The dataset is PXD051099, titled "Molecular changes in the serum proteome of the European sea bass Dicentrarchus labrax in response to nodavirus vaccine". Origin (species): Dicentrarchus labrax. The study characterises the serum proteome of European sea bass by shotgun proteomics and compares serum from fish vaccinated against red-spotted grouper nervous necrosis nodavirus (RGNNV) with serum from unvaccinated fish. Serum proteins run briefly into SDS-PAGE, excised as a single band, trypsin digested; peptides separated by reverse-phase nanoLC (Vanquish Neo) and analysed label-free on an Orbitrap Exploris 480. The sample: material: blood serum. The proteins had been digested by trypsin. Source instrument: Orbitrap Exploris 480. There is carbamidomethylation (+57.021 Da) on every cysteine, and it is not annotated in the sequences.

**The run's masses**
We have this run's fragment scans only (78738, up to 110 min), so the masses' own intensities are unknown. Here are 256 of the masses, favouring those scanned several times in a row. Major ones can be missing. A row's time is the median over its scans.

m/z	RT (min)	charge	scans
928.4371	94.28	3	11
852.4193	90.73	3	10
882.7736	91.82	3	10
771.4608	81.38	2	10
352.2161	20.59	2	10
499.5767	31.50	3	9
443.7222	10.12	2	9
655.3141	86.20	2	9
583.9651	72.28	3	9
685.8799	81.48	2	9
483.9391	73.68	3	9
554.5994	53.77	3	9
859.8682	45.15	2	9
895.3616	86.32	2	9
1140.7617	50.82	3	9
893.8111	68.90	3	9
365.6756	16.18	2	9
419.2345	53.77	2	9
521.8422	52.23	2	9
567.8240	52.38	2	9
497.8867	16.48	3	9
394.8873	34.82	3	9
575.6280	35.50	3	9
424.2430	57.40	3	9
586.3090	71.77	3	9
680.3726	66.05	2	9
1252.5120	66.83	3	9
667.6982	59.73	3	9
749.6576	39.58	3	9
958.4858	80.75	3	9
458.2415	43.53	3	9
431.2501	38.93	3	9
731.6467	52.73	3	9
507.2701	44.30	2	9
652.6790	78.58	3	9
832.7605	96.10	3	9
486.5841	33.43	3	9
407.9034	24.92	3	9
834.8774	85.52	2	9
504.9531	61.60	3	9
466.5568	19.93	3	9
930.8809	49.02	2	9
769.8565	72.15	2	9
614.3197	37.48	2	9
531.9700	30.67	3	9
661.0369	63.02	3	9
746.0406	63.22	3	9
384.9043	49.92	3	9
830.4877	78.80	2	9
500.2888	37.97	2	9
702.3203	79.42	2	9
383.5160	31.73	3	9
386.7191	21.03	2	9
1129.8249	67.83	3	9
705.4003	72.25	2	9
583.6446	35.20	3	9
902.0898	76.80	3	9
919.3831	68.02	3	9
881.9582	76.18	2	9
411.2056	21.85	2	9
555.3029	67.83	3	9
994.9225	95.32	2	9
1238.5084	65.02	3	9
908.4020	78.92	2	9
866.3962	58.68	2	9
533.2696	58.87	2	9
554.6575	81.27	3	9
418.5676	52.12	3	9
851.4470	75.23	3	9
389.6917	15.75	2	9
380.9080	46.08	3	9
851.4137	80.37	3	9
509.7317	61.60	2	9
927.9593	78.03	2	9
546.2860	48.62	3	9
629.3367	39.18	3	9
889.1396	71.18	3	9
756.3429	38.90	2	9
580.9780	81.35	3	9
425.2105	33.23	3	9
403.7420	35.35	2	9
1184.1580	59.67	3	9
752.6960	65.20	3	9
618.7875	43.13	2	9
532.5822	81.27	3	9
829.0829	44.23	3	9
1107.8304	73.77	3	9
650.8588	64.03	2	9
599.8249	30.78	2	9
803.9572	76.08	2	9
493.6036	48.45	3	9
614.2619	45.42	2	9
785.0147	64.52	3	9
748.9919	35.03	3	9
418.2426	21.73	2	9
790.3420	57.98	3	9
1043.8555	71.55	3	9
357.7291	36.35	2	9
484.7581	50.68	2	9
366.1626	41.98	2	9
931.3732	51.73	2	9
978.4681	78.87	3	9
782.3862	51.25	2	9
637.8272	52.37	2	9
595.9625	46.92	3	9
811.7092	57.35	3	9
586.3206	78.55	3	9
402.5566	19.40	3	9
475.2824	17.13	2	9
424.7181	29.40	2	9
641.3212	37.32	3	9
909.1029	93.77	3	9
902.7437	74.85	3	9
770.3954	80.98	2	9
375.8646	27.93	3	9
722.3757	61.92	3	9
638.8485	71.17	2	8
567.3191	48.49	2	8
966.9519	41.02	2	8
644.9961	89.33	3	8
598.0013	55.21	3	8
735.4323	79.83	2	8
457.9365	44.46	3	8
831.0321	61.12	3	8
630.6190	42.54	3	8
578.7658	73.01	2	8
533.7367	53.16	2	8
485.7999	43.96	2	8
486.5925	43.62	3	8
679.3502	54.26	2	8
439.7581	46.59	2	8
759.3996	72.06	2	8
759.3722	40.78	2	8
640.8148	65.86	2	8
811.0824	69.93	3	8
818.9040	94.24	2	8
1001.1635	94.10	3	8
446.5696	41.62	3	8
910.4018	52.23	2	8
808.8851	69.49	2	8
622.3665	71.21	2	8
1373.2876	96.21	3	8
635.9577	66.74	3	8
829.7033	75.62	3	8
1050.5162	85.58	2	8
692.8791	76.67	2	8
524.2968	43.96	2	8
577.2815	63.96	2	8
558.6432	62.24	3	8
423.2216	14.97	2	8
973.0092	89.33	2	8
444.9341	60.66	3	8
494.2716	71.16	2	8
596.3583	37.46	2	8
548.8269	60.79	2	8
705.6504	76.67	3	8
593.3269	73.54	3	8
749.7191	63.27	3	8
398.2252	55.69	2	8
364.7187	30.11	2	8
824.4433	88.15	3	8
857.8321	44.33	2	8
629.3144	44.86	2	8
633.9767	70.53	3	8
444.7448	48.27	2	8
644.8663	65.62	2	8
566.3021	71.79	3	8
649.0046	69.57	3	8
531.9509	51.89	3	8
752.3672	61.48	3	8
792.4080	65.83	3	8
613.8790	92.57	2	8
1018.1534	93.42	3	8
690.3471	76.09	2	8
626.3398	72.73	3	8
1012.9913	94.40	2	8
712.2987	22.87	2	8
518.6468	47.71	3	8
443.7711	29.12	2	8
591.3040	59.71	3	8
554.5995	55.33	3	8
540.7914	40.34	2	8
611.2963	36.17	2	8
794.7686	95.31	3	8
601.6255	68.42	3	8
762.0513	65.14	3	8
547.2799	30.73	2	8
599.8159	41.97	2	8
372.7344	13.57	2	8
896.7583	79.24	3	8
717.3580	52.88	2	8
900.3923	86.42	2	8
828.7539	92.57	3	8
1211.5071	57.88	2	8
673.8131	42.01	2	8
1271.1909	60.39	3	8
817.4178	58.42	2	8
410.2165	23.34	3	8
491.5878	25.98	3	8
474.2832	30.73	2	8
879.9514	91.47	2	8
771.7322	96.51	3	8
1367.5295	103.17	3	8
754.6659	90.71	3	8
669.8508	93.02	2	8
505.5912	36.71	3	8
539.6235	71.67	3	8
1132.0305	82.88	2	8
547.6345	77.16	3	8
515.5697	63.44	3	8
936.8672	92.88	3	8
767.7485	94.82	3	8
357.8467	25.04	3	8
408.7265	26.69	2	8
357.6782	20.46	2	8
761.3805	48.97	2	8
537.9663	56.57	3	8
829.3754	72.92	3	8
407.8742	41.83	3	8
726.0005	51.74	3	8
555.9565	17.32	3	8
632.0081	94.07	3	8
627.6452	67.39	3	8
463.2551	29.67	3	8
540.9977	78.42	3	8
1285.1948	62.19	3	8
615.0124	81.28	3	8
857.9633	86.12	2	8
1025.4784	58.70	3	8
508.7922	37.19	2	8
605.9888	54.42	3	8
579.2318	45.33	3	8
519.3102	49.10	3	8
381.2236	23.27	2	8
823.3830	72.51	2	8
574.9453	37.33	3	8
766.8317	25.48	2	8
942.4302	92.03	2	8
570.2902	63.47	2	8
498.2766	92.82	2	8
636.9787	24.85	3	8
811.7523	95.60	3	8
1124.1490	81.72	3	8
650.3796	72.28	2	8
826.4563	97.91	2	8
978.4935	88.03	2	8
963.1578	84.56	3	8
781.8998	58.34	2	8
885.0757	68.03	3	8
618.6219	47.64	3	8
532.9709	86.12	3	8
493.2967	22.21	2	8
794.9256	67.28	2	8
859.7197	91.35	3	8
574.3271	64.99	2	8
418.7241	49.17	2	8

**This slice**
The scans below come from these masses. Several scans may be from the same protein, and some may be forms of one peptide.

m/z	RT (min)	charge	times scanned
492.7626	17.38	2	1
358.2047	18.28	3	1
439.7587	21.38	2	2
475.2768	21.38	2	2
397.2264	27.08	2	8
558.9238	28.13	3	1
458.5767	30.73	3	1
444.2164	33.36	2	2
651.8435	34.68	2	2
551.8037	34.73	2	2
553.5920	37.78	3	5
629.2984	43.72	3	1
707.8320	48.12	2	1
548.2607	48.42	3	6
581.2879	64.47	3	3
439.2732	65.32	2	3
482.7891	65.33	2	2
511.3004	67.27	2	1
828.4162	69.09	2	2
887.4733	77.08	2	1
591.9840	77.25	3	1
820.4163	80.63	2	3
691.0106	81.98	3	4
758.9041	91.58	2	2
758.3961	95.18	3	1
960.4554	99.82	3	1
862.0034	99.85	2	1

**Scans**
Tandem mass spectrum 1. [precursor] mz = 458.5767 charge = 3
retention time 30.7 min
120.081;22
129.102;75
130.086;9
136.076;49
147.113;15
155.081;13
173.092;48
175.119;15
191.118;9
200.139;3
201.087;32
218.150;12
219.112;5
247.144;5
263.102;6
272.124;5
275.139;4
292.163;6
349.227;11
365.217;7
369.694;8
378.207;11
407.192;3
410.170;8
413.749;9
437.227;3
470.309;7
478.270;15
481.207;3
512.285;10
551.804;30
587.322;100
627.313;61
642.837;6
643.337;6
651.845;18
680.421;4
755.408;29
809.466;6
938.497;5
Peptide: AEAFEEARPVVR
Conf.: almost certain, 99%
Source protein: Complement component c3-1 (C3, F8R8R0)
Peak assignments:
- 120.08: F immonium
- 173.09: a2
- 175.12: y1
- 191.12: internal AF-CO
- 201.09: b2
- 219.11: internal AF
- 272.12: b3
- 349.23: y6 2+
- 413.75: y7 2+
- 470.31: y4
- 478.27: y8 2+
- 551.80: y9 2+
- 587.32: y10 2+
- 642.84: y11-H2O 2+
- 643.34: y11-H2O 2+ isotope
- 651.85: y11 2+
- 680.42: y6-NH3
- 809.47: y7-NH3
- 938.50: y8-NH3

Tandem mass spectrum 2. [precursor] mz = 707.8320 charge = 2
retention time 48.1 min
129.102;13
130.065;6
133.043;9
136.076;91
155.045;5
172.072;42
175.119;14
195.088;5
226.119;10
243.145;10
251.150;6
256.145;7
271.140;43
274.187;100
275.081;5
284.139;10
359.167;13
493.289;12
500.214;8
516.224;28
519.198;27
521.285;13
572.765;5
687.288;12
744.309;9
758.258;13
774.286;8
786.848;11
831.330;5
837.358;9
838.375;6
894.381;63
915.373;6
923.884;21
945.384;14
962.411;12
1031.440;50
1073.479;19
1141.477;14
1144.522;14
Peptide: GNVLHGEMMGDVR
Conf.: almost certain, 99%
Source protein: Complement component c3-1 (C3, F8R8R0)
Peak assignments:
- 155.05: b2-NH3
- 172.07: b2
- 175.12: y1
- 195.09: internal HG
- 243.15: a3
- 251.15: internal LH
- 271.14: b3
- 274.19: y2
- 493.29: a5
- 516.22: y9 2+
- 521.29: b5
- 572.77: y10 2+
- 837.36: y7
- 894.38: y8
- 1031.44: y9
- 1141.48: b11
- 1144.52: y10

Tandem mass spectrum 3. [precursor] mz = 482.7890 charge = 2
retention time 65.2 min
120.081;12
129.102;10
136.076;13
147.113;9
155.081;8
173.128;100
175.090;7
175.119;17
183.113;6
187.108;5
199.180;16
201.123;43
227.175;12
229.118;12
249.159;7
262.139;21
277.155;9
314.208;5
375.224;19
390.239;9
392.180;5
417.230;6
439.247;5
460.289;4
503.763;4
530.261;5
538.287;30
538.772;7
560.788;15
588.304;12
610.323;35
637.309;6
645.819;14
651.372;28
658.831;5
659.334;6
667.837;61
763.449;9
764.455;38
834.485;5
Peptide: SLIIYLDK
Conf.: almost certain, 99%
Source protein: Complement component c3-1 (C3, F8R8R0)
Peak assignments:
- 129.10: y1-H2O
- 136.08: Y immonium
- 147.11: y1
- 173.13: a2
- 183.11: b2-H2O
- 199.18: internal LI-CO
- 201.12: b2
- 227.18: internal LI
- 229.12: internal LD
- 249.16: internal IY-CO
- 262.14: y2
- 277.16: internal IY
- 314.21: b3
- 375.22: y3
- 390.24: internal IIY
- 392.18: internal YLD
- 538.29: y4
- 651.37: y5
- 764.46: y6

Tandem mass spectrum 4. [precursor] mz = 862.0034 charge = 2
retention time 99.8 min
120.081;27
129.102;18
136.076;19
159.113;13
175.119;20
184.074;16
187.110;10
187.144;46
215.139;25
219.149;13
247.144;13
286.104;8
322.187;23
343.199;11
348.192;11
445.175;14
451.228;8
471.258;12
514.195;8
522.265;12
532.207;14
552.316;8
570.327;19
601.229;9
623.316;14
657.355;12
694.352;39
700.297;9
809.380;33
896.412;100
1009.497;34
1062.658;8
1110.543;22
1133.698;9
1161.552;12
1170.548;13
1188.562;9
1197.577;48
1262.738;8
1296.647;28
Peptide: VFTLEATAYALLALVK
Conf.: highly likely, 90%
Source protein: Complement component c3-1 (C3, F8R8R0)
Peak assignments:
- 120.08: F immonium
- 129.10: y1-H2O
- 136.08: Y immonium
- 219.15: a2
- 247.14: b2
- 348.19: b3
- 1062.66: y10
- 1133.70: y11
- 1262.74: y12
Probably co-isolated: TLQGAVSPMTDSVVSTISDATAEFR [z=3] - y1 175.12, b2 215.14, y2 322.19, b3 343.20, y3 451.23, b5 471.26, y4 522.27, b6 570.33, y5 623.32, b7 657.36, y6 694.35, y7 809.38, y8 896.41, y9 1009.50, y10 1110.54, b12 1188.56, y11 1197.58, y12 1296.65

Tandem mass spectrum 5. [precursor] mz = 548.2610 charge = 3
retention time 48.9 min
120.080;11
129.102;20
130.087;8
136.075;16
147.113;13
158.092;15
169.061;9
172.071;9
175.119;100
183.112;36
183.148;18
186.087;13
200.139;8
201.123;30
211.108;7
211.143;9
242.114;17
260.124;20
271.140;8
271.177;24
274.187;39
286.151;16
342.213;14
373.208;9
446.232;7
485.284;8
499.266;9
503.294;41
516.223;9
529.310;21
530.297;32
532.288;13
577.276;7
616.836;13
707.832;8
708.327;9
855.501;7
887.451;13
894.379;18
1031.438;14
Against scan 2, the neutral mass is about 228.11 Da heavier. Recurring here: that scan's y1, y2, y8, y9 and y9 2+.
Peptide: EVGNVLHGEMMGDVR
Conf.: almost certain, 99%
Source protein: Complement component c3-1 (C3, F8R8R0)
Peak assignments:
- 158.09: y1-NH3
- 175.12: y1
- 201.12: a2
- 211.11: b2-H2O
- 271.14: internal VGN
- 274.19: y2
- 446.23: y4
- 516.22: y9 2+
- 577.28: y5
- 707.83: y13 2+
- 894.38: y8
- 1031.44: y9

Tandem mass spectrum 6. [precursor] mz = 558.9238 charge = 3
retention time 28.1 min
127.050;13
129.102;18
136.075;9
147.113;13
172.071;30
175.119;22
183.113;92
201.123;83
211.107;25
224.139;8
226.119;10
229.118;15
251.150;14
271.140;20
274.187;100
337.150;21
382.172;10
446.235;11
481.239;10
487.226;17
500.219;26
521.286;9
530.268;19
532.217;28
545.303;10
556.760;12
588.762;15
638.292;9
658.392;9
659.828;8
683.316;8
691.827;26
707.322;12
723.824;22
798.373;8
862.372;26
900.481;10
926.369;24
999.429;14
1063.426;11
Relative to scan 5, the neutral mass is about 31.99 Da heavier. Recurring here: scan 5's y1, y2 and y4. Shifted by that mass, divided by the ion's charge: scan 5's y8 to 926.37, y9 to 1063.43, y9 2+ to 532.22, y13 2+ to 723.82.
Peptide: EVGNVLHGEM(+15.99)M(+15.99)GDVR
Conf.: almost certain, 99%
Source protein: Complement component c3-1 (C3, F8R8R0)
Peak assignments:
- 172.07: internal GN
- 175.12: y1
- 201.12: a2
- 211.11: b2-H2O
- 229.12: b2
- 251.15: internal LH
- 271.14: internal VGN
- 274.19: y2
- 382.17: b4-H2O
- 446.24: y4
- 481.24: b5-H2O
- 500.22: y9-CH4SO 2+
- 532.22: y9 2+
- 556.76: y10-CH4SO 2+
- 588.76: y10 2+
- 638.29: y11 2+
- 691.83: y13-CH4SO 2+
- 723.82: y13 2+
- 862.37: y8-CH4SO
- 926.37: y8
- 999.43: y9-CH4SO
- 1063.43: y9

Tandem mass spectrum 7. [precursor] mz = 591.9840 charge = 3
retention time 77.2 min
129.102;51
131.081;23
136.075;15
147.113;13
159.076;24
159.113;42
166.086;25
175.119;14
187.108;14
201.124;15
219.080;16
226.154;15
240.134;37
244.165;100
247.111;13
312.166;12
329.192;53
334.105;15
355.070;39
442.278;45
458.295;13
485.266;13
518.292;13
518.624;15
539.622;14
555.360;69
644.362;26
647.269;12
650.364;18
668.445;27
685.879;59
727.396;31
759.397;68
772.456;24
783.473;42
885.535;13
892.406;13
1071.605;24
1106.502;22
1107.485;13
Peptide: EKEYDLNVDILLPGR
Conf.: almost certain, 99%
Source protein: Complement component c3-1 (C3, F8R8R0)
Peak assignments:
- 136.08: Y immonium
- 175.12: y1
- 240.13: b2-H2O
- 312.17: y3-NH3
- 329.19: y3
- 442.28: y4
- 555.36: y5
- 647.27: b5-H2O
- 668.45: y6
- 685.88: y12-NH3 2+
- 783.47: y7
- 892.41: b7
- 1106.50: b9
Probably co-isolated: ASVM(+15.99)ADIDALKADITPK [z=3] - y1 147.11, b2 159.08, y2 244.17, y4 458.30, y6 644.36, y7 772.46, y8 885.54, y10 1071.61

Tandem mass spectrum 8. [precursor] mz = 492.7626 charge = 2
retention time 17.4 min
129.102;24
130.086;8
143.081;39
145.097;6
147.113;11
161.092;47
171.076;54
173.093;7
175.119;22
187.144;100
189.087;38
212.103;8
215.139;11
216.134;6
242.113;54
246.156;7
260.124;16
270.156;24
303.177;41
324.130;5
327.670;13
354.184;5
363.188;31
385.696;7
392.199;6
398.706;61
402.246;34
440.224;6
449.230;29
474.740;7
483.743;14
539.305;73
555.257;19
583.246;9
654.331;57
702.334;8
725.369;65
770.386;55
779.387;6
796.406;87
Peptide: TISKYNMK
Conf.: almost certain, 99%
Source protein: Complement component c3-1 (C3, F8R8R0)
Peak assignments:
- 129.10: y1-H2O
- 130.09: y1-NH3
- 147.11: y1
- 187.14: a2
- 215.14: b2
- 385.70: y6 2+
- 392.20: y3
- 555.26: y4
- 770.39: y6

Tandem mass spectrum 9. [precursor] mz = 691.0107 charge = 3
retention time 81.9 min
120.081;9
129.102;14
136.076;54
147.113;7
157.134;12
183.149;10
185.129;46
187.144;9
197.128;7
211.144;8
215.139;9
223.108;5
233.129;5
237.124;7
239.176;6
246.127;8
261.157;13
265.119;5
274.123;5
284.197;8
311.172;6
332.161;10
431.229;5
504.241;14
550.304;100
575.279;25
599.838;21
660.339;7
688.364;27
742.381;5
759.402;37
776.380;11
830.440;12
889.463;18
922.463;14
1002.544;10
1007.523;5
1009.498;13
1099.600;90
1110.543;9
Peptide: LTNPYAVAMTSYALANENK
Conf.: almost certain, 99%
Source protein: Complement component c3-1 (C3, F8R8R0)
Peak assignments:
- 129.10: y1-H2O
- 136.08: Y immonium
- 147.11: y1
- 187.14: a2
- 197.13: b2-H2O
- 215.14: b2
- 261.16: y2
- 311.17: b3-H2O
- 332.16: internal PYA
- 431.23: internal PYAV
- 504.24: y4
- 575.28: y5
- 660.34: b6
- 688.36: y6
- 742.38: b7-NH3
- 759.40: b7
- 830.44: b8
- 922.46: y8
- 1009.50: y9
- 1110.54: y10

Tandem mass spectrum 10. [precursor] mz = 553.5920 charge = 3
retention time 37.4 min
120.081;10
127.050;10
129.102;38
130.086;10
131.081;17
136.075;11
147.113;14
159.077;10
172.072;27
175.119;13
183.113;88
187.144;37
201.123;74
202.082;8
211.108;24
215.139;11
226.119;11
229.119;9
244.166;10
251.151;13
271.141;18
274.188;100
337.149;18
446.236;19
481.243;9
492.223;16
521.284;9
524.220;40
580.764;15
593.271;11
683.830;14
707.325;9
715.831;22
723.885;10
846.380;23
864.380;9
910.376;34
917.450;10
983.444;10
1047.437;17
Against scan 6, the neutral mass is about 16.00 Da lighter. Recurring here: that scan's b2, y1, y2 and y4. Shifted by that mass, divided by the ion's charge: that scan's y8 to 910.38, y9 to 1047.44, y9 2+ to 524.22, y10 2+ to 580.76, y13 2+ to 715.83.
Peptide: EVGNVLHGEMM(+15.99)GDVR
Conf.: highly likely, 95%
Source protein: Complement component c3-1 (C3, F8R8R0)
Peak assignments:
- 172.07: internal GN
- 175.12: y1
- 201.12: a2
- 211.11: b2-H2O
- 229.12: b2
- 251.15: internal LH
- 271.14: internal VGN
- 274.19: y2
- 446.24: y4
- 481.24: b5-H2O
- 492.22: y9-CH4SO 2+
- 524.22: y9 2+
- 580.76: y10 2+
- 593.27: y5
- 683.83: y13-CH4SO 2+
- 715.83: y13 2+
- 846.38: y8-CH4SO
- 910.38: y8
- 917.45: b9-H2O
- 983.44: y9-CH4SO
- 1047.44: y9

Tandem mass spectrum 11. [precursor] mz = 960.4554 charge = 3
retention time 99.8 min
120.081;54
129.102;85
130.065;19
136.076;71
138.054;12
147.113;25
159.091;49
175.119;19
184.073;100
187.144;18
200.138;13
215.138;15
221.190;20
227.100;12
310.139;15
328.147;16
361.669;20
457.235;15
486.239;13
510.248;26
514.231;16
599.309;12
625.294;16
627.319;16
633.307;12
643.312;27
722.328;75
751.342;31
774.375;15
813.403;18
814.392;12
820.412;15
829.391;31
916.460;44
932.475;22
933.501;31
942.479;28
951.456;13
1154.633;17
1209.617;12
Peptide: VN(+0.98)GGYESTQATIMVYEAIAEYWASPK
Conf.: less likely, 20%
Not ruled out: SPMRVHGDNIYVRHSNLM(+15.99)LEDHDK [less likely, 10%]; something unlisted [more likely than not, 70%]
Source protein: Complement component c3-1 (C3, F8R8R0), if the peptide is right
Peak assignments, taking the likeliest candidate:
- 129.10: y1-H2O
- 136.08: Y immonium
- 147.11: y1
- 159.09: W immonium
- 829.39: y14 2+
- 951.46: y8

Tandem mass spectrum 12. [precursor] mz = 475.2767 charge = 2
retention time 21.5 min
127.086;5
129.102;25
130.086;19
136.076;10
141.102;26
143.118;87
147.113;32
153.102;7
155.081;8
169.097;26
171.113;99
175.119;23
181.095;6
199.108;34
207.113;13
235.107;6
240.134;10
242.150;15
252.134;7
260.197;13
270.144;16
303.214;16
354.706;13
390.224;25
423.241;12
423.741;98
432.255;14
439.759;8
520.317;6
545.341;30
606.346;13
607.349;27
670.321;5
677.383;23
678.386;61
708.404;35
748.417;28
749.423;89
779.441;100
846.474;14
Peptide: AVAYLEKR
Conf.: almost certain, 99%
Source protein: Complement component c3-1 (C3, F8R8R0)
Peak assignments:
- 136.08: Y immonium
- 143.12: a2
- 153.10: b2-H2O
- 171.11: b2
- 175.12: y1
- 207.11: internal AY-CO
- 235.11: internal AY
- 242.15: b3
- 303.21: y2
- 354.71: y5 2+
- 390.22: y6 2+
- 432.26: y3
- 439.76: y7 2+
- 545.34: y4
- 708.40: y5
- 779.44: y6

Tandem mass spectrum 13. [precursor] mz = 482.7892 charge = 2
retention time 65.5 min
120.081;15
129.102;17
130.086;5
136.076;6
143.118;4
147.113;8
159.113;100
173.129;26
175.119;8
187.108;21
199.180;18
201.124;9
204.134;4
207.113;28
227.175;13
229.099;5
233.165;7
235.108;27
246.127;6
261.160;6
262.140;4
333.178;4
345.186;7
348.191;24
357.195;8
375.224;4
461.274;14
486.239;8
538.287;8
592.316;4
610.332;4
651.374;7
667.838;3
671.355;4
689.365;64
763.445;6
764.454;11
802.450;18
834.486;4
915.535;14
The same precursor as scan 3 and at about the same time. Shared peaks include scan 3's b2, y1, y2, y3, y4, y5 and y6.
Peptide: SLIIYLDK
Conf.: highly likely, 95%
Source protein: Complement component c3-1 (C3, F8R8R0)
Peak assignments:
- 129.10: y1-H2O
- 130.09: y1-NH3
- 136.08: Y immonium
- 147.11: y1
- 173.13: a2
- 201.12: b2
- 262.14: y2
- 375.22: y3
- 538.29: y4
- 651.37: y5
- 764.45: y6

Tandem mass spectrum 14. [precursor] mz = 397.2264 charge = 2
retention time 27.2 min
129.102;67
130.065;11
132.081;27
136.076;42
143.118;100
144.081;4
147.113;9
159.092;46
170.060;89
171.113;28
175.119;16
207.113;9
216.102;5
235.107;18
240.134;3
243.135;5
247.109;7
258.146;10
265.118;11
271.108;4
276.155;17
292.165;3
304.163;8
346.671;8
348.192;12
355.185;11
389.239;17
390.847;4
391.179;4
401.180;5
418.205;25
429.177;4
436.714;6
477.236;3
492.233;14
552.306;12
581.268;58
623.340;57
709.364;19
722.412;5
Compared with scan 12, the neutral mass is about 156.10 Da lighter. Recurring here: that scan's b2. Moved by the same mass: scan 12's y2 to 147.11 (y1 here), y3 to 276.16 (y2 here), y4 to 389.24 (y3 here), y5 to 552.31 (y4 here), y6 to 623.34 (y5 here).
Peptide: AVAYLEK
Conf.: almost certain, 99%
Source protein: Complement component c3-1 (C3, F8R8R0)
Peak assignments:
- 129.10: y1-H2O
- 136.08: Y immonium
- 143.12: a2
- 147.11: y1
- 171.11: b2
- 258.15: y2-H2O
- 276.16: y2
- 348.19: internal AYL
- 389.24: y3
- 477.24: internal AYLE
- 552.31: y4
- 623.34: y5
- 722.41: y6

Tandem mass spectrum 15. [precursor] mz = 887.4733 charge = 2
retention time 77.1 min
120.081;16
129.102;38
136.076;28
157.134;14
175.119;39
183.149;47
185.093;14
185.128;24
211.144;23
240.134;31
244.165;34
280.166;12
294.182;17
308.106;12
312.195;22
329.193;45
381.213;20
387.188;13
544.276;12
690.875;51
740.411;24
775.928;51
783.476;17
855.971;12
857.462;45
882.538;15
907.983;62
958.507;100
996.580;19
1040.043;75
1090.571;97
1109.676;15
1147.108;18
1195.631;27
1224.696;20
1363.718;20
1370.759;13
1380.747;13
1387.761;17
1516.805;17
Same neutral mass as scan 7, at another charge and at about the same time. Shared peaks include scan 7's y1, y3 and y7.
Peptide: EKEYDLNVDILLPGR
Conf.: almost certain, 99%
Source protein: Complement component c3-1 (C3, F8R8R0)
Peak assignments:
- 136.08: Y immonium
- 175.12: y1
- 240.13: b2-H2O
- 329.19: y3
- 387.19: b3
- 783.48: y7
- 882.54: y8
- 996.58: y9
- 1109.68: y10
- 1224.70: y11
- 1387.76: y12
- 1516.81: y13

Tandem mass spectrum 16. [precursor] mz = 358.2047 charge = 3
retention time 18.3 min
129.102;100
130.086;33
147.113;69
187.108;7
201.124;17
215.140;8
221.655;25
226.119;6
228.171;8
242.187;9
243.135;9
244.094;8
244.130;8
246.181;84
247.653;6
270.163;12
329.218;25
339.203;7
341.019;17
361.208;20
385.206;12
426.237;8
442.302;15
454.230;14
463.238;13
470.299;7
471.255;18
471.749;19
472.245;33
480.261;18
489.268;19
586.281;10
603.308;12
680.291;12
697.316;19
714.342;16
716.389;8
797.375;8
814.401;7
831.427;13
Peptide: IKDINQDVK
Conf.: almost certain, 99%
Source protein: Complement component c3-1 (C3, F8R8R0)
Peak assignments:
- 129.10: y1-H2O
- 130.09: y1-NH3
- 147.11: y1
- 228.17: y2-H2O
- 242.19: b2
- 244.09: internal QD
- 244.13: internal KD
- 246.18: y2
- 329.22: a3
- 339.20: b3-H2O
- 361.21: y3
- 442.30: a4
- 470.30: b4
- 471.26: y4-H2O
- 471.75: y8-NH3 2+
- 472.25: y4-NH3
- 480.26: y8 2+
- 489.27: y4
- 586.28: y5-NH3
- 603.31: y5
- 716.39: y6
- 814.40: y7-NH3
- 831.43: y7

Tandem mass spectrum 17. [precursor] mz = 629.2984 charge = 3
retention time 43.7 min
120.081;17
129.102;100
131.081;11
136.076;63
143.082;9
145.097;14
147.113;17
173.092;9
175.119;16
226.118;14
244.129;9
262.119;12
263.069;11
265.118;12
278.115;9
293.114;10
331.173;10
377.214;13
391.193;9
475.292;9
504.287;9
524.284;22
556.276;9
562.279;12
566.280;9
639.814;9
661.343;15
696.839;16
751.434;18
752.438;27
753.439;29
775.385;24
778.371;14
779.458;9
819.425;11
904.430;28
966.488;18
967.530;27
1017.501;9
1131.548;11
Peptide: SDKYNFNIENHFTTR
Conf.: almost certain, 99%
Source protein: Complement component c3-1 (C3, F8R8R0)
Peak assignments:
- 120.08: F immonium
- 136.08: Y immonium
- 175.12: y1
- 331.17: y5 2+
- 377.21: y3
- 524.28: y4
- 566.28: y9 2+
- 639.81: y10 2+
- 661.34: y5
- 696.84: y11 2+
- 775.39: y6
- 778.37: y12 2+
- 904.43: y7
- 1017.50: y8
- 1131.55: y9

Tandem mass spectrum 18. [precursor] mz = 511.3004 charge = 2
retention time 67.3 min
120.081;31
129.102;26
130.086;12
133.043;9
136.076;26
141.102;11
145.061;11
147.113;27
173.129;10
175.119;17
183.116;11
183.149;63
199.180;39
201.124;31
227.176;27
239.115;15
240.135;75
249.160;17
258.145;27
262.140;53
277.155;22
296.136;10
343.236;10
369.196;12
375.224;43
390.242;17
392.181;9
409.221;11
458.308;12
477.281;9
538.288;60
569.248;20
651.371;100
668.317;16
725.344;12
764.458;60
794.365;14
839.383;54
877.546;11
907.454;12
Compared with scan 13, the neutral mass is about 57.02 Da heavier. Shared peaks include scan 13's y1, y2, y3, y4, y5 and y6. Shifted by that mass: that scan's b2 to 258.15 (b3 here).
Peptide: GSLIIYLDK
Conf.: almost certain, 99%
Source protein: Complement component c3-1 (C3, F8R8R0)
Peak assignments:
- 129.10: y1-H2O
- 130.09: y1-NH3
- 136.08: Y immonium
- 145.06: b2
- 147.11: y1
- 173.13: internal SL-CO
- 199.18: internal LI-CO
- 201.12: internal SL
- 227.18: internal LI
- 240.14: b3-H2O
- 249.16: internal IY-CO
- 258.15: b3
- 262.14: y2
- 277.16: internal IY
- 375.22: y3
- 390.24: internal IIY
- 392.18: internal YLD
- 538.29: y4
- 651.37: y5
- 764.46: y6
- 877.55: y7

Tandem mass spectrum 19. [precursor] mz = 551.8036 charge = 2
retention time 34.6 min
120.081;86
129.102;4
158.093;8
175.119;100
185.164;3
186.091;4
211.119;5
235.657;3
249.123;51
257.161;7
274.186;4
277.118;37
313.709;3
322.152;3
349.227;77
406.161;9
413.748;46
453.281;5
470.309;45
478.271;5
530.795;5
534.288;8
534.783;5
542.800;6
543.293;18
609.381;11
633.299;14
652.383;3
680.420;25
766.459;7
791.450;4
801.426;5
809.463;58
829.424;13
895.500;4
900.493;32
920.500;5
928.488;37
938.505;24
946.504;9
Relative to scan 1, this peptide measures about 271.12 Da lighter. Recurring here: scan 1's y1, y4, y6 2+, y7 2+ and y8 2+.
Peptide: FEEARPVVR
Conf.: almost certain, 99%
Source protein: Complement component c3-1 (C3, F8R8R0)
Peak assignments:
- 120.08: F immonium
- 158.09: y1-NH3
- 175.12: y1
- 235.66: y4 2+
- 249.12: a2
- 257.16: y2-NH3
- 274.19: y2
- 277.12: b2
- 313.71: y5 2+
- 349.23: y6 2+
- 406.16: b3
- 413.75: y7 2+
- 453.28: y4-NH3
- 470.31: y4
- 478.27: y8 2+
- 542.80: prec-H2O 2+
- 543.29: prec-NH3 2+
- 609.38: y5-NH3
- 633.30: b5
- 680.42: y6-NH3
- 801.43: a7
- 809.46: y7-NH3
- 829.42: b7
- 900.49: a8
- 928.49: b8
- 938.51: y8-NH3

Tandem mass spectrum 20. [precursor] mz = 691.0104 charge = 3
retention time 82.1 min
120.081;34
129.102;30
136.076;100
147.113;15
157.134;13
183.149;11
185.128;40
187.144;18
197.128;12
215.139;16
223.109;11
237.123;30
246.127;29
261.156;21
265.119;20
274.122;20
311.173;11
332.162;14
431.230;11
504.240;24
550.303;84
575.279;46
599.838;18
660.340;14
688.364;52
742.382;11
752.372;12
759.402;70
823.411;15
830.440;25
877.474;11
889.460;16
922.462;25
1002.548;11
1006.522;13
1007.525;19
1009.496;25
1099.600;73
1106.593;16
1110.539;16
Same precursor as scan 9 and at about the same time. Shared peaks include scan 9's y1, y2, y4, y5, y6, y8, y9 and y10.
Peptide: LTNPYAVAMTSYALANENK
Conf.: almost certain, 99%
Source protein: Complement component c3-1 (C3, F8R8R0)
Peak assignments:
- 129.10: y1-H2O
- 136.08: Y immonium
- 147.11: y1
- 157.13: internal AL-CO
- 185.13: internal AL
- 187.14: a2
- 197.13: b2-H2O
- 215.14: b2
- 261.16: y2
- 311.17: b3-H2O
- 332.16: internal PYA
- 431.23: internal PYAV
- 504.24: y4
- 575.28: y5
- 660.34: b6
- 688.36: y6
- 742.38: b7-NH3
- 759.40: b7
- 830.44: b8
- 922.46: y8
- 1009.50: y9
- 1110.54: y10

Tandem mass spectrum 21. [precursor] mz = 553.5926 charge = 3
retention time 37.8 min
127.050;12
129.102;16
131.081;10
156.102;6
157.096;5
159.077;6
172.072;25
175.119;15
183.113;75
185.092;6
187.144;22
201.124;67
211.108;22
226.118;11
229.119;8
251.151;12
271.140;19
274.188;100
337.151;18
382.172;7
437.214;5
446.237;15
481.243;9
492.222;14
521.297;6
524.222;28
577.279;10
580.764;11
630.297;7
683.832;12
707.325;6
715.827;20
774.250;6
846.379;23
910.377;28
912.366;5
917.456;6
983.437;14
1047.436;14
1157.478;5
Same precursor as scan 10 and at about the same time. A modification may sit on another residue here, which would move the fragments between the two sites. Recurring here: that scan's y1, y2, y4, y8, y9, y9 2+, y10 2+ and y13 2+.
Peptide: EVGNVLHGEM(+15.99)MGDVR
Conf.: highly likely, 95%
Source protein: Complement component c3-1 (C3, F8R8R0)
Peak assignments:
- 129.10: internal VG-CO
- 157.10: internal VG
- 172.07: internal GN
- 175.12: y1
- 201.12: a2
- 211.11: b2-H2O
- 229.12: b2
- 251.15: internal LH
- 271.14: internal VGN
- 274.19: y2
- 382.17: b4-H2O
- 437.21: internal LHGE
- 446.24: y4
- 481.24: b5-H2O
- 492.22: y9-CH4SO 2+
- 524.22: y9 2+
- 577.28: y5
- 580.76: y10 2+
- 630.30: y11 2+
- 683.83: y13-CH4SO 2+
- 715.83: y13 2+
- 846.38: y8-CH4SO
- 910.38: y8
- 917.46: b9-H2O
- 983.44: y9-CH4SO
- 1047.44: y9

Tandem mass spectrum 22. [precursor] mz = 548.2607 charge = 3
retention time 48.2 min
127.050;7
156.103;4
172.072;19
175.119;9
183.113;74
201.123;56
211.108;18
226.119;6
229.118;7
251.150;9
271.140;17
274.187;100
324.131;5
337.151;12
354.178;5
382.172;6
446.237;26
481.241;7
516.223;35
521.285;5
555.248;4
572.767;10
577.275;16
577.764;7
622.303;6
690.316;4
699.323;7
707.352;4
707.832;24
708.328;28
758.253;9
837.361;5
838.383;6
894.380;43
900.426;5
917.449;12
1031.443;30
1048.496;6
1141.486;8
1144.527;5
Same precursor as scan 5. Recurring here: that scan's y1, y2, y4, y5, y8, y9, y9 2+ and y13 2+.
Peptide: EVGNVLHGEMMGDVR
Conf.: almost certain, 99%
Source protein: Complement component c3-1 (C3, F8R8R0)
Peak assignments:
- 172.07: internal GN
- 175.12: y1
- 201.12: a2
- 211.11: b2-H2O
- 229.12: b2
- 251.15: internal LH
- 271.14: internal VGN
- 274.19: y2
- 324.13: internal HGE
- 382.17: b4-H2O
- 446.24: y4
- 481.24: b5-H2O
- 516.22: y9 2+
- 572.77: y10 2+
- 577.28: y5
- 622.30: y11 2+
- 699.32: y13-NH3 2+
- 707.83: y13 2+
- 708.33: y13 2+ isotope
- 837.36: y7
- 894.38: y8
- 917.45: b9-H2O
- 1031.44: y9
- 1048.50: b10-H2O
- 1144.53: y10

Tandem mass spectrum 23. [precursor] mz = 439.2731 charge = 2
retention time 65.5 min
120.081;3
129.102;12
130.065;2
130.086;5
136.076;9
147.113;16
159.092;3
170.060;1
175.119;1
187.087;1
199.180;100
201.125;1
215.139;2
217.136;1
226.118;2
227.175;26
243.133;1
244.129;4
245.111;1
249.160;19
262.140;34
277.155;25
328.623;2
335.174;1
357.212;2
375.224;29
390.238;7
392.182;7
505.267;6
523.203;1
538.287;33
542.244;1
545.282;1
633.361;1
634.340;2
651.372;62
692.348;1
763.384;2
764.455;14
Compared with scan 3, the neutral mass is about 87.03 Da lighter. Shared peaks include that scan's y1, y2, y3, y4, y5 and y6. Moved by the same mass: that scan's b3 to 227.18 (b2 here).
Peptide: LIIYLDK
Conf.: almost certain, 99%
Source protein: Complement component c3-1 (C3, F8R8R0)
Peak assignments:
- 129.10: y1-H2O
- 130.09: y1-NH3
- 136.08: Y immonium
- 147.11: y1
- 199.18: a2
- 227.18: b2
- 244.13: y2-H2O
- 245.11: y2-NH3
- 249.16: internal IY-CO
- 262.14: y2
- 277.16: internal IY
- 357.21: y3-H2O
- 375.22: y3
- 390.24: internal IIY
- 392.18: internal YLD
- 505.27: internal IYLD
- 538.29: y4
- 633.36: y5-H2O
- 634.34: y5-NH3
- 651.37: y5
- 764.46: y6

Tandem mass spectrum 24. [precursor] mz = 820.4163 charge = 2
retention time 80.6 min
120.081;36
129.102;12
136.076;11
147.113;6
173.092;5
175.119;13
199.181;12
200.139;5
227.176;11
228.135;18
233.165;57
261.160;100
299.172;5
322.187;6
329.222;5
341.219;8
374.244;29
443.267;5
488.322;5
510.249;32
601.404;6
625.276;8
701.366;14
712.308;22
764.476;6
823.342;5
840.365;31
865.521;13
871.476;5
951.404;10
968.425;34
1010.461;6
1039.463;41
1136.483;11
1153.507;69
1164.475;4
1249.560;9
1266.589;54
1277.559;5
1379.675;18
Peptide: FLILNAQQSDGMFR
Conf.: almost certain, 99%
Source protein: Complement component c3-1 (C3, F8R8R0)
Peak assignments:
- 120.08: F immonium
- 175.12: y1
- 199.18: internal LI-CO
- 200.14: internal LN-CO
- 227.18: internal LI
- 228.14: internal LN
- 233.17: a2
- 261.16: b2
- 299.17: internal LNA
- 322.19: y2
- 341.22: internal ILN
- 374.24: b3
- 510.25: y4
- 625.28: y5
- 712.31: y6
- 823.34: y7-NH3
- 840.37: y7
- 951.40: y8-NH3
- 968.43: y8
- 1039.46: y9
- 1136.48: y10-NH3
- 1153.51: y10
- 1249.56: y11-NH3
- 1266.59: y11
- 1379.68: y12

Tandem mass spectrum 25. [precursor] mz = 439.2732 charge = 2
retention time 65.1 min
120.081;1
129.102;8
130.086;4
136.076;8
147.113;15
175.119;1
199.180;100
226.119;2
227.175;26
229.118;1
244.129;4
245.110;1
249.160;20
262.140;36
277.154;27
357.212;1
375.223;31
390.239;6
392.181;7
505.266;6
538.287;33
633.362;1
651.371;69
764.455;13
The same precursor as scan 23 and at about the same time. Shared peaks include scan 23's b2, y1, y2, y3, y4, y5 and y6.
Peptide: LIIYLDK
Conf.: almost certain, 99%
Source protein: Complement component c3-1 (C3, F8R8R0)
Peak assignments:
- 129.10: y1-H2O
- 130.09: y1-NH3
- 136.08: Y immonium
- 147.11: y1
- 199.18: a2
- 227.18: b2
- 229.12: internal LD
- 244.13: y2-H2O
- 245.11: y2-NH3
- 249.16: internal IY-CO
- 262.14: y2
- 277.15: internal IY
- 357.21: y3-H2O
- 375.22: y3
- 390.24: internal IIY
- 392.18: internal YLD
- 505.27: internal IYLD
- 538.29: y4
- 633.36: y5-H2O
- 651.37: y5
- 764.46: y6

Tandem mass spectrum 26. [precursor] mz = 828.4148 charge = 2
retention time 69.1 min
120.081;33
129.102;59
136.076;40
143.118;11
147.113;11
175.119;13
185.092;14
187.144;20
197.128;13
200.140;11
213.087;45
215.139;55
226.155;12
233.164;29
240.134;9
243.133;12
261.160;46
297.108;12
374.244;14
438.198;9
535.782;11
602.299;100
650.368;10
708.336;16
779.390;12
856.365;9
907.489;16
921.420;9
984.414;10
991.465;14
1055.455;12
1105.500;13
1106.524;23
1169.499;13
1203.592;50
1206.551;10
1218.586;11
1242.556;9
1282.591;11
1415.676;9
Relative to scan 24, this peptide measures about 16.00 Da heavier. Shared peaks include scan 24's b2, b3 and y1. Moved by the same mass: that scan's y7 to 856.37, y8 to 984.41, y9 to 1055.46, y10 to 1169.50, y11 to 1282.59.
Peptide: FLILNAQQSDGM(+15.99)FR
Conf.: almost certain, 99%
Source protein: Complement component c3-1 (C3, F8R8R0)
Peak assignments:
- 120.08: F immonium
- 175.12: y1
- 233.16: a2
- 261.16: b2
- 374.24: b3
- 856.37: y7
- 984.41: y8
- 991.47: y9-CH4SO
- 1055.46: y9
- 1105.50: y10-CH4SO
- 1169.50: y10
- 1218.59: y11-CH4SO
- 1282.59: y11

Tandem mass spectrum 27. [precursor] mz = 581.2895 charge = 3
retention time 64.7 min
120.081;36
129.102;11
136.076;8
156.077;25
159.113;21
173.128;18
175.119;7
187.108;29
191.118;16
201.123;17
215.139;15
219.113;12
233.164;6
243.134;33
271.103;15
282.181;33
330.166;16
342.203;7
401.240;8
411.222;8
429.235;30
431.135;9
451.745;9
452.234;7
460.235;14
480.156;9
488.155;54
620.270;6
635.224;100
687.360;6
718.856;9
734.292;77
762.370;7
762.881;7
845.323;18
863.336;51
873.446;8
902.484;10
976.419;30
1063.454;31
Peptide: FASPELSHWQVPMGR
Conf.: highly likely, 90%
Source protein: Complement component c3-1 (C3, F8R8R0)
Peak assignments:
- 120.08: F immonium
- 175.12: y1
- 191.12: a2
- 219.11: b2
- 460.24: y4
- 687.36: y6
- 718.86: y12 2+
- 762.37: y13 2+
- 873.45: y7
Probably co-isolated: VSLEVFGCDH [z=2] - y1 156.08, b2 187.11, y2 271.10, b4 429.24, y3 431.14, y4 488.16, y5 635.22, y6 734.29, y7 863.34, y8 976.42, y9 1063.45

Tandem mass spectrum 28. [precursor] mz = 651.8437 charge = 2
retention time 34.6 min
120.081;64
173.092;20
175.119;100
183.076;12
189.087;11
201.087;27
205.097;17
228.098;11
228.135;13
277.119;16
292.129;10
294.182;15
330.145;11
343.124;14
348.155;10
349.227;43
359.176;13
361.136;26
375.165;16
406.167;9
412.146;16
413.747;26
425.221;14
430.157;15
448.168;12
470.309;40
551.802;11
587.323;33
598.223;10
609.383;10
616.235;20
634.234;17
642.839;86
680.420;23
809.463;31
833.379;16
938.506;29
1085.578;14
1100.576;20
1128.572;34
Against scan 1, the neutral mass is about 71.04 Da lighter. Shared peaks include scan 1's y1, y4, y6 2+, y7 2+, y9 2+ and y10 2+. Moved by the same mass: scan 1's b3 to 201.09 (b2 here).
Peptide: EAFEEARPVVR
Conf.: almost certain, 99%
Source protein: Complement component c3-1 (C3, F8R8R0)
Peak assignments:
- 120.08: F immonium
- 173.09: a2
- 175.12: y1
- 183.08: b2-H2O
- 201.09: b2
- 277.12: internal FE
- 330.15: b3-H2O
- 348.16: b3
- 349.23: y6 2+
- 413.75: y7 2+
- 470.31: y4
- 551.80: y9 2+
- 587.32: y10 2+
- 609.38: y5-NH3
- 642.84: prec-H2O 2+
- 680.42: y6-NH3
- 809.46: y7-NH3
- 833.38: b7
- 938.51: y8-NH3
- 1085.58: y9-NH3
- 1100.58: a10
- 1128.57: b10

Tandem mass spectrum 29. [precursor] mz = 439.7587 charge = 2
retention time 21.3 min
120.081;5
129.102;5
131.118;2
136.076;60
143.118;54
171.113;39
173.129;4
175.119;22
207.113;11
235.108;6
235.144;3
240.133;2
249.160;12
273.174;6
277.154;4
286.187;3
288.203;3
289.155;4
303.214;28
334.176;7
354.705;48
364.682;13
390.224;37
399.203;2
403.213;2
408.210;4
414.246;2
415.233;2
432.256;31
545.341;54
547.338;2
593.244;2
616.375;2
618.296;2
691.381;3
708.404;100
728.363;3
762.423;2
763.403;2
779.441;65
Against scan 12, the neutral mass is about 71.04 Da lighter. Shared peaks include scan 12's y1, y2, y3, y4, y5, y5 2+, y6 and y6 2+. Shifted by that mass: scan 12's b3 to 171.11 (b2 here).
Peptide: VAYLEKR
Conf.: almost certain, 99%
Source protein: Complement component c3-1 (C3, F8R8R0)
Peak assignments:
- 136.08: Y immonium
- 143.12: a2
- 171.11: b2
- 175.12: y1
- 207.11: internal AY-CO
- 235.11: internal AY
- 249.16: internal YL-CO
- 273.17: y4 2+
- 277.15: internal YL
- 286.19: y2-NH3
- 303.21: y2
- 334.18: b3
- 354.71: y5 2+
- 390.22: y6 2+
- 414.25: y3-H2O
- 415.23: y3-NH3
- 432.26: y3
- 545.34: y4
- 691.38: y5-NH3
- 708.40: y5
- 779.44: y6

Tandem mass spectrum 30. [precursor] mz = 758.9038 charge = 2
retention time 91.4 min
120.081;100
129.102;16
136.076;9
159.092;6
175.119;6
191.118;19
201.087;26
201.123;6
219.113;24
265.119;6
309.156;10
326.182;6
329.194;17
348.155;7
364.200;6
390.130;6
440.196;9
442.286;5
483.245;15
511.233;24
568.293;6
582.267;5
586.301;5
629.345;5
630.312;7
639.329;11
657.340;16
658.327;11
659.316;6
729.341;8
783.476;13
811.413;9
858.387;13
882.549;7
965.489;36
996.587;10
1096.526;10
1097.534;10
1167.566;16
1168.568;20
Against scan 7, the neutral mass is about 257.14 Da lighter. Recurring here: scan 7's y1, y3 and y7.
Peptide: EYDLNVDILLPGR
Conf.: highly likely, 90%
Source protein: Complement component c3-1 (C3, F8R8R0)
Peak assignments:
- 136.08: Y immonium
- 175.12: y1
- 265.12: a2
- 329.19: y3
- 390.13: b3-H2O
- 783.48: y7
- 882.55: y8
- 996.59: y9

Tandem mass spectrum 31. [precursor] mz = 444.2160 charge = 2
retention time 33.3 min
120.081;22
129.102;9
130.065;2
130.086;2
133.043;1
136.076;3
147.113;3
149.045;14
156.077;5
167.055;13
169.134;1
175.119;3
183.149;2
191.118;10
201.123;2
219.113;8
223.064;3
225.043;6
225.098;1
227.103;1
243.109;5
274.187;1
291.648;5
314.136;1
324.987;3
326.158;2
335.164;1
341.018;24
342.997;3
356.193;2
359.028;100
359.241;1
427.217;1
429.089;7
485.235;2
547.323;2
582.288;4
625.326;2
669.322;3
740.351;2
Relative to scan 27, the neutral mass is about 854.43 Da lighter. The peaks in common include that scan's b2. Moved by the same mass, divided by the ion's charge: that scan's y12 2+ to 291.65 (y5 2+ here), y13 2+ to 335.16 (y6 2+ here).
Peptide: FASPELSH
Conf.: almost certain, 99%
Source protein: Complement component c3-1 (C3, F8R8R0)
Peak assignments:
- 120.08: F immonium
- 156.08: y1
- 191.12: a2
- 219.11: b2
- 225.10: y2-H2O
- 243.11: y2
- 291.65: y5 2+
- 314.14: internal SPE
- 326.16: y6-H2O 2+
- 335.16: y6 2+
- 356.19: y3
- 427.22: internal SPEL
- 485.24: y4
- 582.29: y5
- 669.32: y6
- 740.35: y7

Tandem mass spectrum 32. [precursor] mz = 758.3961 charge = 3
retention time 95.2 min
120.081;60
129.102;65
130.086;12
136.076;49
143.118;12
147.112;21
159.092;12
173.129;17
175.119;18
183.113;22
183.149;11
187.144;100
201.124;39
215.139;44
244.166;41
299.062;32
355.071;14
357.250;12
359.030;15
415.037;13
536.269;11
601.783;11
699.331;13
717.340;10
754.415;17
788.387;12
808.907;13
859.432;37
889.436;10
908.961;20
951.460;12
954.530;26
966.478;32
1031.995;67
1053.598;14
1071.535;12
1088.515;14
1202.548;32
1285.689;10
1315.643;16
Peptide: VTATGTGEATVTMVSLYYALPK
Conf.: almost certain, 99%
Source protein: Complement component c3-1 (C3, F8R8R0)
Peak assignments:
- 129.10: y1-H2O
- 130.09: y1-NH3
- 136.08: Y immonium
- 147.11: y1
- 173.13: a2
- 183.11: b2-H2O
- 201.12: b2
- 244.17: y2
- 357.25: y3
- 699.33: b8-H2O
- 717.34: b8
- 754.42: y6
- 788.39: b9
- 889.44: b10
- 954.53: y8
- 1053.60: y9
- 1071.54: b12-H2O
- 1285.69: y11

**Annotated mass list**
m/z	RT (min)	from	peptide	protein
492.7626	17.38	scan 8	TISKYNMK	Complement component c3-1 (F8R8R0)
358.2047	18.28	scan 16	IKDINQDVK	Complement component c3-1 (F8R8R0)
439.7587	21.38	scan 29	VAYLEKR	Complement component c3-1 (F8R8R0)
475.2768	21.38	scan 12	AVAYLEKR	Complement component c3-1 (F8R8R0)
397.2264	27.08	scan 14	AVAYLEK	Complement component c3-1 (F8R8R0)
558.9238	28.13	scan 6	EVGNVLHGEM(+15.99)M(+15.99)GDVR	Complement component c3-1 (F8R8R0)
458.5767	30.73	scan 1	AEAFEEARPVVR	Complement component c3-1 (F8R8R0)
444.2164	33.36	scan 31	FASPELSH	Complement component c3-1 (F8R8R0)
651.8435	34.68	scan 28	EAFEEARPVVR	Complement component c3-1 (F8R8R0)
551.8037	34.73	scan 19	FEEARPVVR	Complement component c3-1 (F8R8R0)
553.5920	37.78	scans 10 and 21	EVGNVLHGEM(+15.99)MGDVR	Complement component c3-1 (F8R8R0)
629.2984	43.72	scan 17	SDKYNFNIENHFTTR	Complement component c3-1 (F8R8R0)
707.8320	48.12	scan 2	GNVLHGEMMGDVR	Complement component c3-1 (F8R8R0)
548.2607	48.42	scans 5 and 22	EVGNVLHGEMMGDVR	Complement component c3-1 (F8R8R0)
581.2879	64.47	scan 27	FASPELSHWQVPMGR	Complement component c3-1 (F8R8R0)
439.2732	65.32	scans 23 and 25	LIIYLDK	Complement component c3-1 (F8R8R0)
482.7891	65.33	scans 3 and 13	SLIIYLDK	Complement component c3-1 (F8R8R0)
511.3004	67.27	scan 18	GSLIIYLDK	Complement component c3-1 (F8R8R0)
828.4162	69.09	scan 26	FLILNAQQSDGM(+15.99)FR	Complement component c3-1 (F8R8R0)
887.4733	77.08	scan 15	EKEYDLNVDILLPGR	Complement component c3-1 (F8R8R0)
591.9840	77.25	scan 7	EKEYDLNVDILLPGR	Complement component c3-1 (F8R8R0)
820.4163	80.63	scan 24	FLILNAQQSDGMFR	Complement component c3-1 (F8R8R0)
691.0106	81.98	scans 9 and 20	LTNPYAVAMTSYALANENK	Complement component c3-1 (F8R8R0)
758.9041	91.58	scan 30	EYDLNVDILLPGR	Complement component c3-1 (F8R8R0)
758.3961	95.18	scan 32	VTATGTGEATVTMVSLYYALPK	Complement component c3-1 (F8R8R0)
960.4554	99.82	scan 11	VN(+0.98)GGYESTQATIMVYEAIAEYWASPK (only a guess)	Complement component c3-1 (F8R8R0), if the peptide is right
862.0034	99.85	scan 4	VFTLEATAYALLALVK	Complement component c3-1 (F8R8R0)

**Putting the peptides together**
- Scans 1, 2, 3, 4, 5, 6, 7, 8, 9, 10, 12, 13, 14, 15, 16, 17, 18, 19, 20, 21, 22, 23, 24, 25, 26, 27, 28, 29, 30, 31 and 32: 22 peptides of Complement component c3-1 (C3, F8R8R0). These scans cover residues 1097-1125, 1162-1169, 1173-1191, 1200-1242, 1276-1290, 1293-1307, 1311-1341, 1411-1418 and 1425-1433 of its 1653 residues. Scan 11 may belong here too.